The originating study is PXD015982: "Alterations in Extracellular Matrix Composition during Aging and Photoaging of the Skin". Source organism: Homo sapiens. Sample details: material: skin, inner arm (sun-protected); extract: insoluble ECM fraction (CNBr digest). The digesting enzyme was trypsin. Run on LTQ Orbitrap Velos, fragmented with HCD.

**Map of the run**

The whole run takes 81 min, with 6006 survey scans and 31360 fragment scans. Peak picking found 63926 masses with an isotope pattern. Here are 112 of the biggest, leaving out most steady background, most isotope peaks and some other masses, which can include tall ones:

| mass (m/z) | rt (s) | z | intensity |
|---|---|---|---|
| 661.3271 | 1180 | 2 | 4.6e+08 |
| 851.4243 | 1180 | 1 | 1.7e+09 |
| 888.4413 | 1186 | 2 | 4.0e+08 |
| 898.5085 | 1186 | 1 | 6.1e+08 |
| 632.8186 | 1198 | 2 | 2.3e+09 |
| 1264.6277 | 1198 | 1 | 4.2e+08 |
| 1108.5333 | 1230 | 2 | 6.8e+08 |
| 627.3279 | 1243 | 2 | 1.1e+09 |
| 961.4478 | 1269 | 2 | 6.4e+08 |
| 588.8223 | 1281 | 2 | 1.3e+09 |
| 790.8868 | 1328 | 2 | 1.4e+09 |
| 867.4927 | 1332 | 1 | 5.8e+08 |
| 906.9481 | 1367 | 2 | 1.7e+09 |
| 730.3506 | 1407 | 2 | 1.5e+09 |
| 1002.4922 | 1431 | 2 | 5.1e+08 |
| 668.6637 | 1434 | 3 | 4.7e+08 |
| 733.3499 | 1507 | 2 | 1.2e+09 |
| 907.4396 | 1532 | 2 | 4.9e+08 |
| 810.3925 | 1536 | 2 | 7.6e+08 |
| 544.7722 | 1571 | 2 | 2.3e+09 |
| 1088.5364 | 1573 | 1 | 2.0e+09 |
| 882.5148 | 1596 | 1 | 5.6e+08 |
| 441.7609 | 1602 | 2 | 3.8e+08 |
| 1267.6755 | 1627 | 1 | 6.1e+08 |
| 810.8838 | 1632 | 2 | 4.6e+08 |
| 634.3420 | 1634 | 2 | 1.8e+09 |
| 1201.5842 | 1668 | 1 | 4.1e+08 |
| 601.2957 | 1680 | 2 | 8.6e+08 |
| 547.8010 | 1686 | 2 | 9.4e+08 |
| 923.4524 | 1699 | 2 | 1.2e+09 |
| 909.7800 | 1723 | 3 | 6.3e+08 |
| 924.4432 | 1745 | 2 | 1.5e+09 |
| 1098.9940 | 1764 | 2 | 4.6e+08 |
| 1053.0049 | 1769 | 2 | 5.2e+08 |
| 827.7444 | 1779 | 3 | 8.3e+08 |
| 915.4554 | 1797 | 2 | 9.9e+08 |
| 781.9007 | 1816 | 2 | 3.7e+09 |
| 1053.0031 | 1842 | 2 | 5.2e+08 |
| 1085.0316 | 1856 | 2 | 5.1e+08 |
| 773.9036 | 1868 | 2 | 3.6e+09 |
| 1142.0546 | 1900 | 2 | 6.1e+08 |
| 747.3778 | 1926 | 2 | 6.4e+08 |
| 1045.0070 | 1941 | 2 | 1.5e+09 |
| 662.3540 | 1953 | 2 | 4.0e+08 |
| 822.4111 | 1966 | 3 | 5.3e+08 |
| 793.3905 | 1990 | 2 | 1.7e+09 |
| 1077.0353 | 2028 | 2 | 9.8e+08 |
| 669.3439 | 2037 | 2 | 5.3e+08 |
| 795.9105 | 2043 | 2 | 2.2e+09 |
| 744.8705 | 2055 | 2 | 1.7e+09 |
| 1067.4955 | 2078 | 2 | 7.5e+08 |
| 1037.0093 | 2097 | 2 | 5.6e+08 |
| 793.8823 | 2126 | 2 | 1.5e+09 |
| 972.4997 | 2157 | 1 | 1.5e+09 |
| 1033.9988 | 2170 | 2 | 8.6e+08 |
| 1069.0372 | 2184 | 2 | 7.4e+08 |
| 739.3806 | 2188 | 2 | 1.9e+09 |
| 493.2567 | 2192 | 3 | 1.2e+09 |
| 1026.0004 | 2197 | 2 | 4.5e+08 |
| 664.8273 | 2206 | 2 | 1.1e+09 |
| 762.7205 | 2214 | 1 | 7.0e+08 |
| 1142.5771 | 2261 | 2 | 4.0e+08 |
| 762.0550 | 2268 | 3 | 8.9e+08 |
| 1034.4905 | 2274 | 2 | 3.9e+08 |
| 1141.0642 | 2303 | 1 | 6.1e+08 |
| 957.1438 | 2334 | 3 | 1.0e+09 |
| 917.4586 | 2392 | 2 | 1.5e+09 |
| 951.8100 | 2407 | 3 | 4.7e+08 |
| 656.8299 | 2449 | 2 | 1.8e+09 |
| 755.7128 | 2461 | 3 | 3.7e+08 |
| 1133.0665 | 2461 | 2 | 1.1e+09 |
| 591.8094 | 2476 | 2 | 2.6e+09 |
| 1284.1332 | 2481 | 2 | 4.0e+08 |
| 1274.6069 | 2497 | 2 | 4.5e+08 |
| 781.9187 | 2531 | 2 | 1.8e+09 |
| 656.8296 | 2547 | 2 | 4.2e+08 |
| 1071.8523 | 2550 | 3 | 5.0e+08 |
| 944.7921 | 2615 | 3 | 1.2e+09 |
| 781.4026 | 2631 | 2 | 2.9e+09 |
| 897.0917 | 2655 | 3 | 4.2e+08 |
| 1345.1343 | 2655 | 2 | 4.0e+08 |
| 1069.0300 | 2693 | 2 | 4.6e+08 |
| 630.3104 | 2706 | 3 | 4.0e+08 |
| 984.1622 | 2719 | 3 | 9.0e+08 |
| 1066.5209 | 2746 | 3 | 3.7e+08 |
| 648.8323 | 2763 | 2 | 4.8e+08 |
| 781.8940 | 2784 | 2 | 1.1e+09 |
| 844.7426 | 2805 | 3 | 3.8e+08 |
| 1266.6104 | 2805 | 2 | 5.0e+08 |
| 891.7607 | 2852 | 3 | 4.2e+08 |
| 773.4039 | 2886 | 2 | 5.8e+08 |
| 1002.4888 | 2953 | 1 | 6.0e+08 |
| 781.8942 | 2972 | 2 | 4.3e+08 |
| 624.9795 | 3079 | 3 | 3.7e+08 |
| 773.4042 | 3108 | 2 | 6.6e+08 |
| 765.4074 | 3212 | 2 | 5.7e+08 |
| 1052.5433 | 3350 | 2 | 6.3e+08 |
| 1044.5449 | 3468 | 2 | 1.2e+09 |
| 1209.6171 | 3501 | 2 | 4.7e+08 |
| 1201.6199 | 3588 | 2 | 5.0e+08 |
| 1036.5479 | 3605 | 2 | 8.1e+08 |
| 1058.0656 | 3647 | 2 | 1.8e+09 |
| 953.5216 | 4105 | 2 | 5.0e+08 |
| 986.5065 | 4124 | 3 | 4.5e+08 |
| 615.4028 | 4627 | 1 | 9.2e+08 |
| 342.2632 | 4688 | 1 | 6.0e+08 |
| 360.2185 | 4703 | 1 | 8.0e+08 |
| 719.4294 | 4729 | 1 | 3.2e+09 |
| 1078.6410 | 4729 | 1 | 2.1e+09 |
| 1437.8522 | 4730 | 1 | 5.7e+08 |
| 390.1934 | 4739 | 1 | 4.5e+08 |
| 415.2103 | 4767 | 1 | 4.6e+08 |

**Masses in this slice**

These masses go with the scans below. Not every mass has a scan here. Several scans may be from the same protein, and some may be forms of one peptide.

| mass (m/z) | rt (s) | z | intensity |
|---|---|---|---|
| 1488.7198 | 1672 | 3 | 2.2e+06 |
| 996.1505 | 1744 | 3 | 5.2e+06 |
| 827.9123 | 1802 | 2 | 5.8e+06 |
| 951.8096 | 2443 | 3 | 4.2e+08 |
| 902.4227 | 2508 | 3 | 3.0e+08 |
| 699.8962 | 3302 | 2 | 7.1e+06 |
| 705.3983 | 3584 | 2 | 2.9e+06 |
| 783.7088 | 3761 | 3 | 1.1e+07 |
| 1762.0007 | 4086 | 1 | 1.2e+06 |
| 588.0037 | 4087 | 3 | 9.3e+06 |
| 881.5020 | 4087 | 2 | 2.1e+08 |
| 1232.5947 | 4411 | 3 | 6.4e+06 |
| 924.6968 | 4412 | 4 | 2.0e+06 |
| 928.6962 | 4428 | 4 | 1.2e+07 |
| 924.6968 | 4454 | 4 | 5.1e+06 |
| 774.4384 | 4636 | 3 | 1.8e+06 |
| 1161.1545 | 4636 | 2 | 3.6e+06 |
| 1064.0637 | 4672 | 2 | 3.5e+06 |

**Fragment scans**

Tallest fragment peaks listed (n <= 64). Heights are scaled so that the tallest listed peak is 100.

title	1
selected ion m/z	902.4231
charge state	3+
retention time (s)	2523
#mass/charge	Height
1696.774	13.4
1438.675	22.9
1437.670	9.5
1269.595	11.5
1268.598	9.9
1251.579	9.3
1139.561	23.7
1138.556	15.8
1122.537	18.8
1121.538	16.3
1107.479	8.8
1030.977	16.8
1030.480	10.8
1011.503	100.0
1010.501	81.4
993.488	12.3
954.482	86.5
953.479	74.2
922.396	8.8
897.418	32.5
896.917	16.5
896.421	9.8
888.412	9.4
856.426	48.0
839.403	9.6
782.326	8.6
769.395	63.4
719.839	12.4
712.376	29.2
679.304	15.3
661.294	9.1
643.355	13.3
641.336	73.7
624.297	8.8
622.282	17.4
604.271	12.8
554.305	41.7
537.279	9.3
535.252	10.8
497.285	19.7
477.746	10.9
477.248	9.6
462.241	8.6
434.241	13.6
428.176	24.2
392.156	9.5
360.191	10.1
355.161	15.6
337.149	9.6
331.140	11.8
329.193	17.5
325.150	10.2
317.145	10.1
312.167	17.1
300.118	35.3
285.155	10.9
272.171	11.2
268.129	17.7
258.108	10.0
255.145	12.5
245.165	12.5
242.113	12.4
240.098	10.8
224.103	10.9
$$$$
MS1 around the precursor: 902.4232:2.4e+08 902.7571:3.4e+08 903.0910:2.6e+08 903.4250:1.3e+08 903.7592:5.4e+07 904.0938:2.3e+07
Peptide call: GFSGLQGPP[Oxidation]GPP[Oxidation]GSP[Oxidation]GEQGPSGASGPAGPR, 65%
Marked peaks: {"272.171": "y2", "329.193": "y3", "497.285": "y5", "554.305": "y6", "641.336": "y7", "712.376": "y8", "769.395": "y9", "856.426": "y10", "953.479": "y11", "477.248": "y11++", "1010.501": "y12", "1138.556": "y13", "1437.670": "y16", "896.421": "y20++", "1122.537": "y25++", "462.241": "b5", "1011.503": "b11", "1268.598": "b14", "1438.675": "b16", "255.145": "y2-NH3", "312.167": "y3-NH3", "537.279": "y6-NH3", "1121.538": "y13-NH3", "331.140": "b4-H2O", "839.403": "b9-H2O", "897.418": "b10-NH3", "993.488": "b11-H2O", "1251.579": "b14-NH3", "434.241": "a5", "224.103": "int. GPS-H2O", "240.098": "int. EQ-H2O", "242.113": "int. GPS", "258.108": "int. EQ", "268.129": "int. GPP[Oxidation]", "300.118": "int. P[Oxidation]GE", "325.150": "int. GPP[Oxidation]G", "355.161": "int. PP[Oxidation]GS", "428.176": "int. P[Oxidation]GEQ", "535.252": "int. PP[Oxidation]GPP[Oxidation]G", "477.746": "y11++ M+1", "896.917": "y20++ M+1", "954.482": "y11 M+1", "1269.595": "b14 M+1"}

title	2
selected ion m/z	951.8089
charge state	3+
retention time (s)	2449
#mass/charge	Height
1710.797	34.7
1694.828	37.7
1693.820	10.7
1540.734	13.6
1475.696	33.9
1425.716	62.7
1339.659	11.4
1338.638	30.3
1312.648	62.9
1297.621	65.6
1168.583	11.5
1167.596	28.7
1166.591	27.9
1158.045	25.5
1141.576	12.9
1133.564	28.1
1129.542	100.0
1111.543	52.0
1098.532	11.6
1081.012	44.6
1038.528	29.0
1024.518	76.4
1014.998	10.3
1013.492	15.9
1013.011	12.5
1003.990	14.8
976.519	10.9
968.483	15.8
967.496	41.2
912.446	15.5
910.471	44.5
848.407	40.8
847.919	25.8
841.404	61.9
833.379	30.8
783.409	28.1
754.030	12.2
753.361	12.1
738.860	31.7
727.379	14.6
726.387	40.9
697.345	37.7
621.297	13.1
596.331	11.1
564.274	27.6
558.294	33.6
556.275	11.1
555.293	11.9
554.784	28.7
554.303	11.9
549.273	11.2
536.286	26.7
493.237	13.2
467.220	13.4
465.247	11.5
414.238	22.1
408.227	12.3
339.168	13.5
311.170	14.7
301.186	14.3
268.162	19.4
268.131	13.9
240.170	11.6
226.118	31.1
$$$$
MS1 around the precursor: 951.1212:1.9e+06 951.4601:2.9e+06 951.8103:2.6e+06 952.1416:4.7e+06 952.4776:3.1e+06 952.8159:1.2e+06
Peptide call: GLTGPIGPP[Oxidation]GPAGAPGDKGESGPSGPAGPTGAR, 20%; else GLTGPIGPPGPAGAP[Oxidation]GDKGESGPSGPAGPTGAR, 10%; else GLTGPIGPPGP[Oxidation]AGAPGDKGESGPSGPAGPTGAR, 5%
Marked peaks (first sequence): {"558.294": "y6", "726.387": "y8", "783.409": "y9", "967.496": "y11", "1024.518": "y12", "1111.543": "y13", "556.275": "y13++", "1297.621": "y15", "1425.716": "y16", "1540.734": "y17", "1694.828": "y19", "847.919": "y19++", "1081.012": "y25++", "1129.542": "y26++", "1158.045": "y27++", "596.331": "b7", "311.170": "b4-H2O", "408.227": "b5-H2O", "1168.583": "b28-NH3++", "226.118": "int. GPA", "268.131": "int. GPP[Oxidation]", "339.168": "int. P[Oxidation]GPA", "493.237": "int. PP[Oxidation]GPAG"}

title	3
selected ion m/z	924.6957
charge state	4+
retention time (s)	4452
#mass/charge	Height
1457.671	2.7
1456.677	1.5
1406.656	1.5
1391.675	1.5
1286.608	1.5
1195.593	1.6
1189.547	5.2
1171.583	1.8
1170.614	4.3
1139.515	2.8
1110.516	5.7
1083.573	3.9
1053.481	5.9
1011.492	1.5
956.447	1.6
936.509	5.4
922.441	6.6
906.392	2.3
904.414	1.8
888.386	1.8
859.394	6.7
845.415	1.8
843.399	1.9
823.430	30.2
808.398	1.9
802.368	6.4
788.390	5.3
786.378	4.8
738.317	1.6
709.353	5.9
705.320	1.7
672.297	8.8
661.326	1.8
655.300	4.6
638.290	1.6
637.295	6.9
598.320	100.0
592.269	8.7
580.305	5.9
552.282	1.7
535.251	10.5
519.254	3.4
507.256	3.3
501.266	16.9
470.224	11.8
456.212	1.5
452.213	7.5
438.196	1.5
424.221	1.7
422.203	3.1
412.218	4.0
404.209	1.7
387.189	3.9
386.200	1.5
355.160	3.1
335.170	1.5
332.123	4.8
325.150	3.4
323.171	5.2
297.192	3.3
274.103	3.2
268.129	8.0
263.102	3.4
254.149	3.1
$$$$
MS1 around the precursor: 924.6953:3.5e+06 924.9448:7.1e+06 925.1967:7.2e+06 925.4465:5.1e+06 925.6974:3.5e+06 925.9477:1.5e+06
Peptide call: TGDAGPVGPP[Oxidation]GPP[Oxidation]GPP[Oxidation]GPPGPPSAGFDFSFLPQPPQEK, 35%
Marked peaks: {"404.209": "y3", "501.266": "y4", "598.320": "y5", "823.430": "y7", "412.218": "y7++", "936.509": "y8", "1083.573": "y9", "1170.614": "y10", "274.103": "b3", "655.300": "b8", "922.441": "b11", "1189.547": "b14", "1286.608": "b15", "1456.677": "b17", "386.200": "y3-H2O", "387.189": "y3-NH3", "580.305": "y5-H2O", "709.353": "y6-NH3", "845.415": "y15-H2O++", "637.295": "b8-H2O", "904.414": "b11-H2O", "254.149": "int. GPV", "263.102": "int. FD", "268.129": "int. GPP[Oxidation]", "323.171": "int. PQP", "325.150": "int. GPP[Oxidation]G", "355.160": "int. PQE", "422.203": "int. P[Oxidation]GPPG", "438.196": "int. P[Oxidation]GPP[Oxidation]G", "452.213": "int. PPQE", "507.256": "int. PGPPSA", "519.254": "int. PP[Oxidation]GPPG", "535.251": "int. PP[Oxidation]GPP[Oxidation]G", "1457.671": "b17 M+1"}

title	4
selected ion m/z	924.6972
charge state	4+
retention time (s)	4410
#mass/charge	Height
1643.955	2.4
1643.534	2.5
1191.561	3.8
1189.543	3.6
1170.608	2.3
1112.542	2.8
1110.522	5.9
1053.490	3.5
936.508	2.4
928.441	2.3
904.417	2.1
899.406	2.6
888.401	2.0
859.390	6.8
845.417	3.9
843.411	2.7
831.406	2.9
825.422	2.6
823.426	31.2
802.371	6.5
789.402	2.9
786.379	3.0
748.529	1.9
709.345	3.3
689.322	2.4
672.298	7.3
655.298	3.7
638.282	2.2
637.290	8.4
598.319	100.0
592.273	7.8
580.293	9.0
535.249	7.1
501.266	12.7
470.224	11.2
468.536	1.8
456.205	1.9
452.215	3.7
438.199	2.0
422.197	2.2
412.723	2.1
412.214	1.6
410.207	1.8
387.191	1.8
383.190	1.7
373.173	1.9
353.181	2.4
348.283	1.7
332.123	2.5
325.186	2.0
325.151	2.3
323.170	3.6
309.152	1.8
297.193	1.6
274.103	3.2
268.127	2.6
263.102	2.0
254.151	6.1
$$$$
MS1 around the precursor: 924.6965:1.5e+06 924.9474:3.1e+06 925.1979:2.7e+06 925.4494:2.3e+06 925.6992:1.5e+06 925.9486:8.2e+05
Peptide call: TGDAGPVGPP[Oxidation]GPP[Oxidation]GP[Oxidation]PGPPGPPSAGFDFSFLPQPPQEK, 20%; else TGDAGPVGP[Oxidation]P[Oxidation]GPPGPP[Oxidation]GPPGPPSAGFDFSFLPQPPQEK, 5%; else TGDAGPVGP[Oxidation]P[Oxidation]GPPGPPGPP[Oxidation]GPPSAGFDFSFLPQPPQEK, 5%
Marked peaks (first sequence): {"501.266": "y4", "598.319": "y5", "823.426": "y7", "412.214": "y7++", "936.508": "y8", "1170.608": "y10", "274.103": "b3", "655.298": "b8", "1189.543": "b14", "387.191": "y3-NH3", "709.345": "y6-NH3", "845.417": "y15-H2O++", "637.290": "b8-H2O", "904.417": "b11-H2O", "254.151": "int. GPV", "263.102": "int. FD", "268.127": "int. GPP[Oxidation]", "309.152": "int. GPPG", "323.170": "int. PQP", "325.151": "int. GPP[Oxidation]G", "325.186": "int. AGPV", "353.181": "int. PPSA", "438.199": "int. P[Oxidation]GPP[Oxidation]G", "452.215": "int. PPQE", "535.249": "int. PP[Oxidation]GPP[Oxidation]G"}

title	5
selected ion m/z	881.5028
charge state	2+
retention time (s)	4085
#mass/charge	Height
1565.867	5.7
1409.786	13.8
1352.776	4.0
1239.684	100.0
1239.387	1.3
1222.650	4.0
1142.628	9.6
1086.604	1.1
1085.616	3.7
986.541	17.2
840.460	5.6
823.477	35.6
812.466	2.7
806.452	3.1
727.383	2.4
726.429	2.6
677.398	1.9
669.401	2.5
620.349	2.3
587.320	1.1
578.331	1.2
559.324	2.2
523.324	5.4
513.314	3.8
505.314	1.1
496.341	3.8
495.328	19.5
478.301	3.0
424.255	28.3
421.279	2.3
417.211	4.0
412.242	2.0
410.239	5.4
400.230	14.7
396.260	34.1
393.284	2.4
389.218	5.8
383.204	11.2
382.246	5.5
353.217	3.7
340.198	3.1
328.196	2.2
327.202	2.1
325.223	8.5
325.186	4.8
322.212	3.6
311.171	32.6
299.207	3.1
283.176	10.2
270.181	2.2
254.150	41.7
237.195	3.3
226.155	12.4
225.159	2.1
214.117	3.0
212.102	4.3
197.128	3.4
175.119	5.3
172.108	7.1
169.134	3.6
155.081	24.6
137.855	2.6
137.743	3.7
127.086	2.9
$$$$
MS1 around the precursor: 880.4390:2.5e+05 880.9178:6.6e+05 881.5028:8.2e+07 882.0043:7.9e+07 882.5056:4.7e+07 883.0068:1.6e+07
Peptide call: VPGVGLPGVYPGGVLPGAR, 99%
Marked peaks: {"175.119": "y1", "400.230": "y4", "513.314": "y5", "669.401": "y7", "726.429": "y8", "823.477": "y9", "412.242": "y9++", "986.541": "y10", "1085.616": "y11", "1142.628": "y12", "1239.684": "y13", "620.349": "y13++", "1352.776": "y14", "1409.786": "y15", "1565.867": "y17", "197.128": "b2", "254.150": "b3", "353.217": "b4", "410.239": "b5", "523.324": "b6", "677.398": "b8", "383.204": "y4-NH3", "806.452": "y9-NH3", "1222.650": "y13-NH3", "505.314": "b6-H2O", "169.134": "a2", "226.155": "a3", "325.223": "a4", "382.246": "a5", "495.328": "a6", "127.086": "int. PG-CO", "155.081": "int. PG", "212.102": "int. PGG", "214.117": "int. GVG", "270.181": "int. VGL", "311.171": "int. PGVG", "325.186": "int. GLPG", "327.202": "int. GVGL", "417.211": "int. PGVY", "424.255": "int. PGVGL"}

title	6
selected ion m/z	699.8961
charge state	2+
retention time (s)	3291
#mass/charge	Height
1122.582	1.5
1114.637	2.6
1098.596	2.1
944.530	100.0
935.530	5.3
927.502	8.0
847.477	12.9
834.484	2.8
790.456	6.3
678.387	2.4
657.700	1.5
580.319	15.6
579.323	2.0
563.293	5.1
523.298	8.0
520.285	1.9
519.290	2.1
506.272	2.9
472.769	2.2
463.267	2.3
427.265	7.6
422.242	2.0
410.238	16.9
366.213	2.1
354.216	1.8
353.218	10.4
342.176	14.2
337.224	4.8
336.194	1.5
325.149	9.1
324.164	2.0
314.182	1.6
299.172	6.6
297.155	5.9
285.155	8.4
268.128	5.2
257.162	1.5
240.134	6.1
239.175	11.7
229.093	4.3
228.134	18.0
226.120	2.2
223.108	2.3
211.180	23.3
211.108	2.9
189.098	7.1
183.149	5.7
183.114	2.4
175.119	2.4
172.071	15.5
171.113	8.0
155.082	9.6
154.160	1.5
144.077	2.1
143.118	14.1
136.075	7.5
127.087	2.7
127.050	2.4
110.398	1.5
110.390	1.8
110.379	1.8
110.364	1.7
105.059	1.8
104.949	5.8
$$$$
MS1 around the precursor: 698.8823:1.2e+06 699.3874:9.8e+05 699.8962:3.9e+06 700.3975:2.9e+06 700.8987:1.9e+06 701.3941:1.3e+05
Peptide call: GLNGLPGPIGPPGPR, 99%
Marked peaks: {"175.119": "y1", "523.298": "y5", "580.319": "y6", "790.456": "y8", "847.477": "y9", "944.530": "y10", "472.769": "y10++", "1114.637": "y12", "171.113": "b2", "285.155": "b3", "342.176": "b4", "506.272": "y5-NH3", "563.293": "y6-NH3", "927.502": "y10-NH3", "268.128": "b3-NH3", "324.164": "b4-H2O", "325.149": "b4-NH3", "143.118": "a2", "257.162": "a3", "314.182": "a4", "127.087": "int. PG-CO", "144.077": "int. NG-CO", "155.082": "int. PG", "172.071": "int. NG", "228.134": "int. LN", "422.242": "int. PGPIG", "519.290": "int. PGPIGP"}

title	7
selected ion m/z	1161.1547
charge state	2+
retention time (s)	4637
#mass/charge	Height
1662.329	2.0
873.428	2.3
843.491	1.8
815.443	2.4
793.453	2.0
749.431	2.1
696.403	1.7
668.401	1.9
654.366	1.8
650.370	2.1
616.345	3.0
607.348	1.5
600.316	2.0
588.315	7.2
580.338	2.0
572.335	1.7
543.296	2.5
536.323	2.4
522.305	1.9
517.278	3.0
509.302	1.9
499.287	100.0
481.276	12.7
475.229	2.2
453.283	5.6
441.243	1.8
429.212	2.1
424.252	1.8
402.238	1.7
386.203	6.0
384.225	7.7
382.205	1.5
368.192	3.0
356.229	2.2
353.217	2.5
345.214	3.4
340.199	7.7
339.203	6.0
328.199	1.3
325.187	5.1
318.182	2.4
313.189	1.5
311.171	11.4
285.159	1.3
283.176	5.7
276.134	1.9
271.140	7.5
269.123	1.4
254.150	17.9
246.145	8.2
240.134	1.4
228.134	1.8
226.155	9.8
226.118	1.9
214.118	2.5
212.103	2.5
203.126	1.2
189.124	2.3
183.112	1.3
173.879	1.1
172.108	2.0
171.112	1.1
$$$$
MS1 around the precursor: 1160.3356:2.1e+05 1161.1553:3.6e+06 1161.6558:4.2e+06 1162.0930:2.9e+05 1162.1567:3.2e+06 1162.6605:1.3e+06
Peptide call: AAQFGLVGAAGLGGLGVGGLGVPGVGGL, 90%
Marked peaks: {"189.124": "y2", "246.145": "y3", "345.214": "y4", "402.238": "y5", "499.287": "y6", "271.140": "b3", "475.229": "b5", "588.315": "b6", "815.443": "b9", "171.112": "y2-H2O", "228.134": "y3-H2O", "214.118": "int. GVG", "254.150": "int. GVP", "276.134": "int. QF", "285.159": "int. GLGG", "311.171": "int. GVPG", "313.189": "int. AAGL", "318.182": "int. FGL", "353.217": "int. VPGV", "368.192": "int. PGVGG"}

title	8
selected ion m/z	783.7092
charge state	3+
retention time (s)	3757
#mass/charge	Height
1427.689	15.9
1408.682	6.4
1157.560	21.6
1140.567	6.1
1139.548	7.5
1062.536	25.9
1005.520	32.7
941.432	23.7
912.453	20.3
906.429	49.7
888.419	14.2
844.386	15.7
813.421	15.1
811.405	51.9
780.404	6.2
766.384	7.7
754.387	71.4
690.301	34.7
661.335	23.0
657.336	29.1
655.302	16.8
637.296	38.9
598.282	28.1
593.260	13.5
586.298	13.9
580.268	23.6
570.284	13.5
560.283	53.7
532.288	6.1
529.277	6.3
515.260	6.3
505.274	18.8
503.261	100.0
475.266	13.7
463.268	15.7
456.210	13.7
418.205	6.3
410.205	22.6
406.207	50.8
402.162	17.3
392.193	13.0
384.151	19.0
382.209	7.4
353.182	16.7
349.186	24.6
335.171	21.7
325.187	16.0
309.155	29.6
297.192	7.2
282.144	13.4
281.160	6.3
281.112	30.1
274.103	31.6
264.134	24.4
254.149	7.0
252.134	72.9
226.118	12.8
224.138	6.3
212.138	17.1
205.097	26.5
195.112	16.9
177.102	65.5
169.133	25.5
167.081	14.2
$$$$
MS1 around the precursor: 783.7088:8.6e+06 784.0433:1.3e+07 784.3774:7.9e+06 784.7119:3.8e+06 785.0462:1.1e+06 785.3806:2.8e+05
Peptide call: TGDAGPVGPPGPPGPPGPPGPPSAGFD, 90%
Marked peaks: {"281.112": "y2", "593.260": "y6", "690.301": "y7", "844.386": "y9", "941.432": "y10", "274.103": "b3", "402.162": "b5", "598.282": "b7", "655.302": "b8", "906.429": "b11", "1157.560": "b14", "1408.682": "b17", "384.151": "b5-H2O", "580.268": "b7-H2O", "637.296": "b8-H2O", "888.419": "b11-H2O", "1139.548": "b14-H2O", "570.284": "a7", "226.118": "int. AGP", "252.134": "int. GPP", "254.149": "int. GPV", "264.134": "int. PPS-H2O", "282.144": "int. PPS", "309.155": "int. GPPG", "325.187": "int. AGPV", "349.186": "int. PPGP", "353.182": "int. PPSA", "406.207": "int. PGPPG", "410.205": "int. PPSAG", "503.261": "int. PPGPPG", "505.274": "int. PVGPPG"}

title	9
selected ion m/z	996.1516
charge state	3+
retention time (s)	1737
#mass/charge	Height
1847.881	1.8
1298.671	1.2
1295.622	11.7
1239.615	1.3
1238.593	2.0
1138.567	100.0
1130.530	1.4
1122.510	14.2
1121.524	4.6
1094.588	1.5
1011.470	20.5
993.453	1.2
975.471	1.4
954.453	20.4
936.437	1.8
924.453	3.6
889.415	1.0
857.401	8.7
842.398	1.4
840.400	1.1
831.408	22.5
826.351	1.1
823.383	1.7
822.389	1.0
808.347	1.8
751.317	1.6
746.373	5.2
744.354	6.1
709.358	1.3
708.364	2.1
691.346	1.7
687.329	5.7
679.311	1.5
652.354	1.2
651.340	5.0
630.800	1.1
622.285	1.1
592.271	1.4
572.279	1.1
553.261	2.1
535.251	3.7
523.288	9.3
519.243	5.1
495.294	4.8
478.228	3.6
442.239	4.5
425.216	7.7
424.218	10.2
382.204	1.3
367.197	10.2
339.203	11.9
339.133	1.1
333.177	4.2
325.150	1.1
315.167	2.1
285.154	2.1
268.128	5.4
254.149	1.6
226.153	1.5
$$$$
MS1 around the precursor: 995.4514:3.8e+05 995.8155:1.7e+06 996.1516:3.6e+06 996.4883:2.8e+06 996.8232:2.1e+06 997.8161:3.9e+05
Peptide call: unidentified

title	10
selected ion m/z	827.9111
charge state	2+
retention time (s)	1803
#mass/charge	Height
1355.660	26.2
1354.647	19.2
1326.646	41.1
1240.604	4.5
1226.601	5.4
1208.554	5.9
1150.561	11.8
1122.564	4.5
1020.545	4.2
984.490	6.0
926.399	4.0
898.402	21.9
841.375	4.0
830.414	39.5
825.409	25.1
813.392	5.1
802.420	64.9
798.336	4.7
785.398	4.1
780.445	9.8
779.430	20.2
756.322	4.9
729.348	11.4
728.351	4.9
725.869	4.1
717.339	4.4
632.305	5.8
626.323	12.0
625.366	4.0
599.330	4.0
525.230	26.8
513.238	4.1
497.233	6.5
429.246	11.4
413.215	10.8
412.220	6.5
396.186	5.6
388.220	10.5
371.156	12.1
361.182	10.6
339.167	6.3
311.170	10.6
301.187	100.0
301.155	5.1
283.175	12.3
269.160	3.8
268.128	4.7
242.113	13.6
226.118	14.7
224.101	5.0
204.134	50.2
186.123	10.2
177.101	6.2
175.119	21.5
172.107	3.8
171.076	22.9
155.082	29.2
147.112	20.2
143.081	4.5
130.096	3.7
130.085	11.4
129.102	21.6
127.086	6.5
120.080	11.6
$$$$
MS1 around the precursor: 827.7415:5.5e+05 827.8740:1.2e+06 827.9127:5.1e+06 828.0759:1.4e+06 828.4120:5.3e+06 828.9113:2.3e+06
Peptide call: GERGFP[Oxidation]GLPGPSGEPGK, 35%
Marked peaks: {"147.112": "y1", "204.134": "y2", "301.187": "y3", "728.351": "y8", "825.409": "y9", "830.414": "b8", "984.490": "b10", "1354.647": "b14", "129.102": "y1-H2O", "130.085": "y1-NH3", "186.123": "y2-H2O", "283.175": "y3-H2O", "412.220": "y4-H2O", "725.869": "y15-H2O++", "813.392": "b8-NH3", "1150.561": "b12-H2O", "802.420": "a8", "1326.646": "a14", "224.101": "int. GPS-H2O", "242.113": "int. GPS", "339.167": "int. PGPS", "371.156": "int. PSGE", "396.186": "int. PGPSG", "525.230": "int. PGPSGE", "120.080": "imm F", "1355.660": "b14 M+1"}

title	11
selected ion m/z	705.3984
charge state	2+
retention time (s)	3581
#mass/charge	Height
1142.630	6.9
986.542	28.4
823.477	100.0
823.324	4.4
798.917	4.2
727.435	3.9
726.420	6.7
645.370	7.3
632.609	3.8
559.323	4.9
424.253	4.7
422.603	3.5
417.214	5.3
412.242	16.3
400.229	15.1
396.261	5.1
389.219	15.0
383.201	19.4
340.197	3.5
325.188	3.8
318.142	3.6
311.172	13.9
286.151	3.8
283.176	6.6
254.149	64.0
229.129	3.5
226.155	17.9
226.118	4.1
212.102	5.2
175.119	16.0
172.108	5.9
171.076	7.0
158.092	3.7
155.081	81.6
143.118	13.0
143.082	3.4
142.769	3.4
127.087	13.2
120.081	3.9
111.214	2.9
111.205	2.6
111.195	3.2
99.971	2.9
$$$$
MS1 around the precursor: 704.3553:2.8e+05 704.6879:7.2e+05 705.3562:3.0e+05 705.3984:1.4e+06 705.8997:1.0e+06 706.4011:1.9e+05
Against scan 5, this peptide measures about 352.21 Da lighter. Recurring here: that scan's y1, y4, y8, y9, y9++, y10 and y12. Shifted by that mass: that scan's b8 to 325.188 (b4 here).
Peptide call: GLPGVYPGGVLPGAR, 99%
Marked peaks: {"175.119": "y1", "400.229": "y4", "726.420": "y8", "823.477": "y9", "412.242": "y9++", "986.542": "y10", "1142.630": "y12", "325.188": "b4", "424.253": "b5", "158.092": "y1-NH3", "229.129": "y2-NH3", "286.151": "y3-NH3", "383.201": "y4-NH3", "143.118": "a2", "396.261": "a5", "127.087": "int. PG-CO", "155.081": "int. PG", "212.102": "int. PGG", "226.118": "int. PGA", "254.149": "int. PGV", "311.172": "int. PGGV", "318.142": "int. YPG", "417.214": "int. PGVY"}

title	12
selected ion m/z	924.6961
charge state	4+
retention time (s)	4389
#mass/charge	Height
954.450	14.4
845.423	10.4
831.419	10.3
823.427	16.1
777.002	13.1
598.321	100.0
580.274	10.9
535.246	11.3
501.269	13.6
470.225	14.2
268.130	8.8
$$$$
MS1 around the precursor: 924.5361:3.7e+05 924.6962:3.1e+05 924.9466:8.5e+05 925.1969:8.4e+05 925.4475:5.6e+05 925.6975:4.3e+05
Peptide call: unidentified

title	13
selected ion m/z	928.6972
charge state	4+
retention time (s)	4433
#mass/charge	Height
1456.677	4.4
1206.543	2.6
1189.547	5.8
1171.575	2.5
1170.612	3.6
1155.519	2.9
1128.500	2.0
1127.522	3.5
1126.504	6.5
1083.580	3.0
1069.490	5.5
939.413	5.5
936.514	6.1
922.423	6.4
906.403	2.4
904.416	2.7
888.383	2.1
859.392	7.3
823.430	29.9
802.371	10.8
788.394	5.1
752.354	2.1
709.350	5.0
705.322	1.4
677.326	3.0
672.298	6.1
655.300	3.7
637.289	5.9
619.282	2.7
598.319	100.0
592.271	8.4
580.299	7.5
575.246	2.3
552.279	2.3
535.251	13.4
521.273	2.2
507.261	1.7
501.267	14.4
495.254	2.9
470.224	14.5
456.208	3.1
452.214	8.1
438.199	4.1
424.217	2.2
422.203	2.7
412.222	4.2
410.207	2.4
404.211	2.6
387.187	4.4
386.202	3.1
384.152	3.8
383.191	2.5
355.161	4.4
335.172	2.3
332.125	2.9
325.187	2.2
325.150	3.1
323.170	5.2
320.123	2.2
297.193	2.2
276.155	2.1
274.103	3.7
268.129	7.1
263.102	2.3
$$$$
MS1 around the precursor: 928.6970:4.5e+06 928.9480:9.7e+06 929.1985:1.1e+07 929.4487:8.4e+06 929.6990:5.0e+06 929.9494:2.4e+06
Peptide call: TGDAGPVGPP[Oxidation]GPP[Oxidation]GP[Oxidation]PGP[Oxidation]PGPPSAGFDFSFLPQPPQEK, 10%; else TGDAGPVGPP[Oxidation]GP[Oxidation]PGPP[Oxidation]GP[Oxidation]PGPPSAGFDFSFLPQPPQEK, 10%; else TGDAGPVGPP[Oxidation]GP[Oxidation]PGP[Oxidation]PGPP[Oxidation]GPPSAGFDFSFLPQPPQEK, 10%
Marked peaks (first sequence): {"276.155": "y2", "404.211": "y3", "501.267": "y4", "598.319": "y5", "823.430": "y7", "412.222": "y7++", "936.514": "y8", "1083.580": "y9", "1170.612": "y10", "274.103": "b3", "655.300": "b8", "752.354": "b9", "922.423": "b11", "1189.547": "b14", "1456.677": "b17", "386.202": "y3-H2O", "387.187": "y3-NH3", "709.350": "y6-NH3", "384.152": "b5-H2O", "637.289": "b8-H2O", "904.416": "b11-H2O", "263.102": "int. FD", "268.129": "int. GPP[Oxidation]", "320.123": "int. GFD", "323.170": "int. PQP", "325.150": "int. GPP[Oxidation]G", "325.187": "int. AGPV", "355.161": "int. PQE", "422.203": "int. PGP[Oxidation]PG", "438.199": "int. P[Oxidation]GPP[Oxidation]G", "452.214": "int. PPQE", "521.273": "int. PVGPP[Oxidation]G", "535.251": "int. PP[Oxidation]GPP[Oxidation]G", "575.246": "int. PSAGFD", "677.326": "int. PQPPQE"}

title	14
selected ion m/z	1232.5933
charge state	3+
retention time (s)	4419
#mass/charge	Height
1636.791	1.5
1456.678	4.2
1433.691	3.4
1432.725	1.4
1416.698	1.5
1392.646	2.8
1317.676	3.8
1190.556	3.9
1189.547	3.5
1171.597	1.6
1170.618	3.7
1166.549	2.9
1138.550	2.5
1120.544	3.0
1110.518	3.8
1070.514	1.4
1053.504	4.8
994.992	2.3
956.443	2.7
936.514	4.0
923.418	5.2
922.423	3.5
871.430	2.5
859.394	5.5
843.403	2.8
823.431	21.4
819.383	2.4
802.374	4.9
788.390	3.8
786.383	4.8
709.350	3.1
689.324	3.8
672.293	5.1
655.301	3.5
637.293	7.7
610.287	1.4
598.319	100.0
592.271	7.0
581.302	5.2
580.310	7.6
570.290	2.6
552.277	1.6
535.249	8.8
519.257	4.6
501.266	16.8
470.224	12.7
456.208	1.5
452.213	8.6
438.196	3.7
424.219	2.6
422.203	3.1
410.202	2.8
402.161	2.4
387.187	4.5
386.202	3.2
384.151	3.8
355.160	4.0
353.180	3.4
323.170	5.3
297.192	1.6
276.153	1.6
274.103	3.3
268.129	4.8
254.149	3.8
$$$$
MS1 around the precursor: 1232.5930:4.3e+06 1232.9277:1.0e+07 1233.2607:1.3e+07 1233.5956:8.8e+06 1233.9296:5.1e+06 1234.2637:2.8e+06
Peptide call: TGDAGPVGPP[Oxidation]GPP[Oxidation]GP[Oxidation]PGPPGPPSAGFDFSFLPQPPQEK, 15%; else TGDAGPVGPP[Oxidation]GP[Oxidation]PGPP[Oxidation]GPPGPPSAGFDFSFLPQPPQEK, 15%
Marked peaks (first sequence): {"276.153": "y2", "501.266": "y4", "598.319": "y5", "823.431": "y7", "936.514": "y8", "1170.618": "y10", "1317.676": "y11", "1432.725": "y12", "1636.791": "y14", "994.992": "y18++", "1120.544": "y21++", "274.103": "b3", "402.161": "b5", "655.301": "b8", "922.423": "b11", "1189.547": "b14", "1456.678": "b17", "386.202": "y3-H2O", "387.187": "y3-NH3", "580.310": "y5-H2O", "709.350": "y6-NH3", "384.151": "b5-H2O", "637.293": "b8-H2O", "254.149": "int. GPV", "268.129": "int. GPP[Oxidation]", "323.170": "int. PQP", "353.180": "int. PPSA", "355.160": "int. PQE", "410.202": "int. PPSAG", "438.196": "int. P[Oxidation]GPP[Oxidation]G", "452.213": "int. PPQE", "519.257": "int. P[Oxidation]PGPPG", "535.249": "int. PP[Oxidation]GPP[Oxidation]G", "1190.556": "b14 M+1"}

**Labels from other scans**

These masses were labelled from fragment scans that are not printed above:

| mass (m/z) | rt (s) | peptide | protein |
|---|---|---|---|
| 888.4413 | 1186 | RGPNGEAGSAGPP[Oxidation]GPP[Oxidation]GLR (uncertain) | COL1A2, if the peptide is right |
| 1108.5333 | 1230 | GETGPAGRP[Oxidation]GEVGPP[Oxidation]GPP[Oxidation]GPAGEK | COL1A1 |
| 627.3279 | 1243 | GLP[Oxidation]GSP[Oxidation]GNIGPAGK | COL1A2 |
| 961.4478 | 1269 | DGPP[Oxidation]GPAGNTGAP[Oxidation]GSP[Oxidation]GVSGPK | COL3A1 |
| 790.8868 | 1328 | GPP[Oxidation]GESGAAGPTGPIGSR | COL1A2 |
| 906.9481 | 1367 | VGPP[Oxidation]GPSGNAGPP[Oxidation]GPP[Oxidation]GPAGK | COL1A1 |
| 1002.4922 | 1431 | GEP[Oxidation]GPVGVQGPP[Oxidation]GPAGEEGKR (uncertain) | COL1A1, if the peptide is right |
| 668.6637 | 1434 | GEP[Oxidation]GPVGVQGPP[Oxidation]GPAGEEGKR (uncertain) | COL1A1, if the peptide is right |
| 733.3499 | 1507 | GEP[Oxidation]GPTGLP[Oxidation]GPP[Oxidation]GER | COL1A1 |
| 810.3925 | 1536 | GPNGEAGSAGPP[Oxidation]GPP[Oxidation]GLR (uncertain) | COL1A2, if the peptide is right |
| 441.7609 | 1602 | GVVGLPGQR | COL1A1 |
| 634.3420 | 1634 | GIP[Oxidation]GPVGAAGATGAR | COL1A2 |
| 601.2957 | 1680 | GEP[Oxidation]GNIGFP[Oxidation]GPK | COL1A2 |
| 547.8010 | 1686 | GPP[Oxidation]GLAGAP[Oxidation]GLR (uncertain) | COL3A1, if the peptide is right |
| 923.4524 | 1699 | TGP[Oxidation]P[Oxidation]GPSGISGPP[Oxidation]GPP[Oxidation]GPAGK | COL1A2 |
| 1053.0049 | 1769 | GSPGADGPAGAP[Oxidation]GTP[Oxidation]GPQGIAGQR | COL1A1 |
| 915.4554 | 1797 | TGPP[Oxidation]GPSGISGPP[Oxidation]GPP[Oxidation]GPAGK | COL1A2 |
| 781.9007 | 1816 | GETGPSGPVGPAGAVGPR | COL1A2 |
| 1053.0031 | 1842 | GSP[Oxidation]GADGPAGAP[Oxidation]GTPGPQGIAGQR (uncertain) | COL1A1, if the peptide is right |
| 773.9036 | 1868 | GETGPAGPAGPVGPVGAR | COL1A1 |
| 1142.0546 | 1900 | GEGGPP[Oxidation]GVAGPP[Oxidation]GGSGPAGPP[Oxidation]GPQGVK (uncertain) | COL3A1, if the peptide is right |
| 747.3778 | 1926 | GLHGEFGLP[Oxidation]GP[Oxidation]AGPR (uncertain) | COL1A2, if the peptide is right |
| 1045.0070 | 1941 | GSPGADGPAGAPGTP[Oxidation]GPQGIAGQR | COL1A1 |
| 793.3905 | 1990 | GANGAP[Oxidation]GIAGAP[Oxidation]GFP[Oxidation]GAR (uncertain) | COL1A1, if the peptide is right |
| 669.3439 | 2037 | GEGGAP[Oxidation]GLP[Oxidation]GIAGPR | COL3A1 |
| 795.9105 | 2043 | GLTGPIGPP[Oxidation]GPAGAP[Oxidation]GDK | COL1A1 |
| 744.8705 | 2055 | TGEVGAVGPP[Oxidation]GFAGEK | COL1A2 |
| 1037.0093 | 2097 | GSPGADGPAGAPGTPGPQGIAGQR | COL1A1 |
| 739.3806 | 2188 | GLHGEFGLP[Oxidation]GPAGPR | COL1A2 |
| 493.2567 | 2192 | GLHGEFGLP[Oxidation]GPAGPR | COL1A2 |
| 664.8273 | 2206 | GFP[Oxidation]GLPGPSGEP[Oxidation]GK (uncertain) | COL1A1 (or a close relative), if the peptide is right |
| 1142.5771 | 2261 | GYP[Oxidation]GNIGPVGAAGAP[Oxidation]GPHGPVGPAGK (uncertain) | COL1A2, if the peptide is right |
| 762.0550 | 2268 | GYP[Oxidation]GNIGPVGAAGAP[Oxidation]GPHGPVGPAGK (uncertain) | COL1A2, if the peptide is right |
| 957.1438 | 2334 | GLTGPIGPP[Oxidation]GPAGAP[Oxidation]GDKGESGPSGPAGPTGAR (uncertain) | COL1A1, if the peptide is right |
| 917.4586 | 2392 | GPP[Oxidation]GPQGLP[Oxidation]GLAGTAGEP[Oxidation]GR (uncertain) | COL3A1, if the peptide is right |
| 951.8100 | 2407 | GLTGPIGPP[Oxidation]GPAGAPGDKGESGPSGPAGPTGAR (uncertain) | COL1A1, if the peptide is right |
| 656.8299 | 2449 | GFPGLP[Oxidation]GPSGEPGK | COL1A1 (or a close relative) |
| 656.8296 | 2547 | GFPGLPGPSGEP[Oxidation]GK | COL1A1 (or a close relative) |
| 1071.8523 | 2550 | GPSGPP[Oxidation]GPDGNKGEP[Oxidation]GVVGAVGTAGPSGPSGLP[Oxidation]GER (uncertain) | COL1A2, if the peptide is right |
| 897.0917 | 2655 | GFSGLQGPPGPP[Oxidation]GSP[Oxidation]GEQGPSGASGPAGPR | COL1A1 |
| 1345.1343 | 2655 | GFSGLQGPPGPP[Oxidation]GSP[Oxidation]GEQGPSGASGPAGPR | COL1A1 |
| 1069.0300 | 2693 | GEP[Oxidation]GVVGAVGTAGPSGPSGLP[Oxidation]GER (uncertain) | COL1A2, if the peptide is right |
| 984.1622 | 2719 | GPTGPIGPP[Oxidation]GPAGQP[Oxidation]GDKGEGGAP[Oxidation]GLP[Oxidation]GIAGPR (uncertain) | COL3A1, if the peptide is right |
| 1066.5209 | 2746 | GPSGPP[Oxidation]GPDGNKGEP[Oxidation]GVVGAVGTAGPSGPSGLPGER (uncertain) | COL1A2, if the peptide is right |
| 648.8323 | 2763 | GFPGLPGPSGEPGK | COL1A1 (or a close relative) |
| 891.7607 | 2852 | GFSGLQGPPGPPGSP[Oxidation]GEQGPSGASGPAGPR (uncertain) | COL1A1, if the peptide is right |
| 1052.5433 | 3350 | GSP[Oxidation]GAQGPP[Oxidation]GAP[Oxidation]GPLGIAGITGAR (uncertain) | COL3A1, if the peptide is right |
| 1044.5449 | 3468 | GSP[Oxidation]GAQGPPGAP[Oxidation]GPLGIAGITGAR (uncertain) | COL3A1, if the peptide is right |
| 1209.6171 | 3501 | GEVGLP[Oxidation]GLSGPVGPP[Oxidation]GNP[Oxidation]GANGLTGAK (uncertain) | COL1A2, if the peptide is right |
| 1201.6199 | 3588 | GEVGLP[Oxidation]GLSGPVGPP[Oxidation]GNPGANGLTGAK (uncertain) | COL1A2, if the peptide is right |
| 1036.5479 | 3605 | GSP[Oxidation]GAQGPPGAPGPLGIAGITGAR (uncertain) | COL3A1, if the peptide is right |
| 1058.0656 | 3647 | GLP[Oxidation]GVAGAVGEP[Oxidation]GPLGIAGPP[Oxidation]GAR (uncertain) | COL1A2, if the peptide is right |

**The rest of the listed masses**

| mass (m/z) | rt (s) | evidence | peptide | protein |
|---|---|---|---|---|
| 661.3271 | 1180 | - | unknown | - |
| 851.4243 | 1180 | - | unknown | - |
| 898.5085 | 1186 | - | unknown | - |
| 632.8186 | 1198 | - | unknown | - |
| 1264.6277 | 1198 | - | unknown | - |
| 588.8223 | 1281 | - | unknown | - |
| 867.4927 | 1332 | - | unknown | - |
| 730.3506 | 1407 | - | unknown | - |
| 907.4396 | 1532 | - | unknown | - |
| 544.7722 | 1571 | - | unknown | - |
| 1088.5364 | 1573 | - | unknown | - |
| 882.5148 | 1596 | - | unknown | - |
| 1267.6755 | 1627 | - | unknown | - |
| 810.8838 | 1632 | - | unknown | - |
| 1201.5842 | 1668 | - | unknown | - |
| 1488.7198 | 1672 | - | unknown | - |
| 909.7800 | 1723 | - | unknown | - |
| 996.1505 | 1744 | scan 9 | unknown | - |
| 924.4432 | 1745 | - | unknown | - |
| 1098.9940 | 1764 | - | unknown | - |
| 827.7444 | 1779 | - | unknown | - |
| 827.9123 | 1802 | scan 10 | GERGFP[Oxidation]GLPGPSGEPGK (only a guess) | COL1A1 (or a close relative), if the peptide is right |
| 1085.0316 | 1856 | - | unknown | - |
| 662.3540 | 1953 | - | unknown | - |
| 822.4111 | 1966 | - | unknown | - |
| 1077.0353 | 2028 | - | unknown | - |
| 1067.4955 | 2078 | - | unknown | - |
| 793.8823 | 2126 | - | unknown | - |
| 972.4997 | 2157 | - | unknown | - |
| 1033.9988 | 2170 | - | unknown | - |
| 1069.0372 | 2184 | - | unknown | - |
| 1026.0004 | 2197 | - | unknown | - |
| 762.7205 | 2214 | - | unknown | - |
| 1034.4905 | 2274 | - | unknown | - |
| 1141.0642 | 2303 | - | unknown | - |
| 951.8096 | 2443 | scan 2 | GLTGPIGPP[Oxidation]GPAGAPGDKGESGPSGPAGPTGAR (only a guess) | COL1A1, if the peptide is right |
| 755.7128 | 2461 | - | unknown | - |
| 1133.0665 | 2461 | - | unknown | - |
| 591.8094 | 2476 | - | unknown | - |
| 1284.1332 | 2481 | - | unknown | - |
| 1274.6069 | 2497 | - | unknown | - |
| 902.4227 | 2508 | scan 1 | GFSGLQGPP[Oxidation]GPP[Oxidation]GSP[Oxidation]GEQGPSGASGPAGPR (uncertain) | COL1A1, if the peptide is right |
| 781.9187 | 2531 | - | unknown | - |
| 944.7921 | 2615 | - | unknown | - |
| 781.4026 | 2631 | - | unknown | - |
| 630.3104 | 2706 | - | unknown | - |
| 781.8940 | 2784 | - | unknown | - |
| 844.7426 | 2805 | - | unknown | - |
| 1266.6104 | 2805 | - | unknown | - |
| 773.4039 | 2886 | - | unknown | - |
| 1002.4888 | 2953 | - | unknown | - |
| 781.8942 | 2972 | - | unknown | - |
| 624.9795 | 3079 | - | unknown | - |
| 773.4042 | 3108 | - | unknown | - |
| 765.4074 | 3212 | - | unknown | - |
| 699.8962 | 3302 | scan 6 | GLNGLPGPIGPPGPR | COL1A1 |
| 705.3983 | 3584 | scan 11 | GLPGVYPGGVLPGAR | ELN |
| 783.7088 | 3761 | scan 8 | TGDAGPVGPPGPPGPPGPPGPPSAGFD | COL1A1 |
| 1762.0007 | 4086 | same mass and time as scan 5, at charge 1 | VPGVGLPGVYPGGVLPGAR | ELN |
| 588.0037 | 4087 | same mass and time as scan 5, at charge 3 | VPGVGLPGVYPGGVLPGAR | ELN |
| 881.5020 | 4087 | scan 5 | VPGVGLPGVYPGGVLPGAR | ELN |
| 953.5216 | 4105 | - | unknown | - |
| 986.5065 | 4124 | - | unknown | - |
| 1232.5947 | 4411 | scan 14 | TGDAGPVGPP[Oxidation]GPP[Oxidation]GP[Oxidation]PGPPGPPSAGFDFSFLPQPPQEK (only a guess) | COL1A1, if the peptide is right |
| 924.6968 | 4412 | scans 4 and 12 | TGDAGPVGPP[Oxidation]GPP[Oxidation]GP[Oxidation]PGPPGPPSAGFDFSFLPQPPQEK (only a guess) | COL1A1, if the peptide is right |
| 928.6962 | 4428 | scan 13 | TGDAGPVGPP[Oxidation]GPP[Oxidation]GP[Oxidation]PGP[Oxidation]PGPPSAGFDFSFLPQPPQEK (only a guess) | COL1A1, if the peptide is right |
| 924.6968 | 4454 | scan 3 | TGDAGPVGPP[Oxidation]GPP[Oxidation]GPP[Oxidation]GPPGPPSAGFDFSFLPQPPQEK (only a guess) | COL1A1, if the peptide is right |
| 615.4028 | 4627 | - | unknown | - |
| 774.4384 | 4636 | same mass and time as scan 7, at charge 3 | AAQFGLVGAAGLGGLGVGGLGVPGVGGL | ELN |
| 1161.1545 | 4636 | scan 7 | AAQFGLVGAAGLGGLGVGGLGVPGVGGL | ELN |
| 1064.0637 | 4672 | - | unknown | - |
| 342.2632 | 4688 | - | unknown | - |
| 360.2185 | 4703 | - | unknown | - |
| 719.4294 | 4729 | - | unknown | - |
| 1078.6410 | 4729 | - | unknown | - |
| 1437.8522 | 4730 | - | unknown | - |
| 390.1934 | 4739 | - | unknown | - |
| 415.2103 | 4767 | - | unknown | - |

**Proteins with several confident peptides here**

- Scans 5, 7 and 11: 3 peptides of Elastin (ELN, P15502). These scans cover residues 141-159 and 698-725 of its 786 residues.
- Scans 6 and 8: 2 peptides of Collagen alpha-1(I) chain (COL1A1, P02452). These scans cover residues 1154-1168 and 1171-1197 of its 1464 residues. Scans 1, 2, 3, 4, 10, 13 and 14 may belong here too.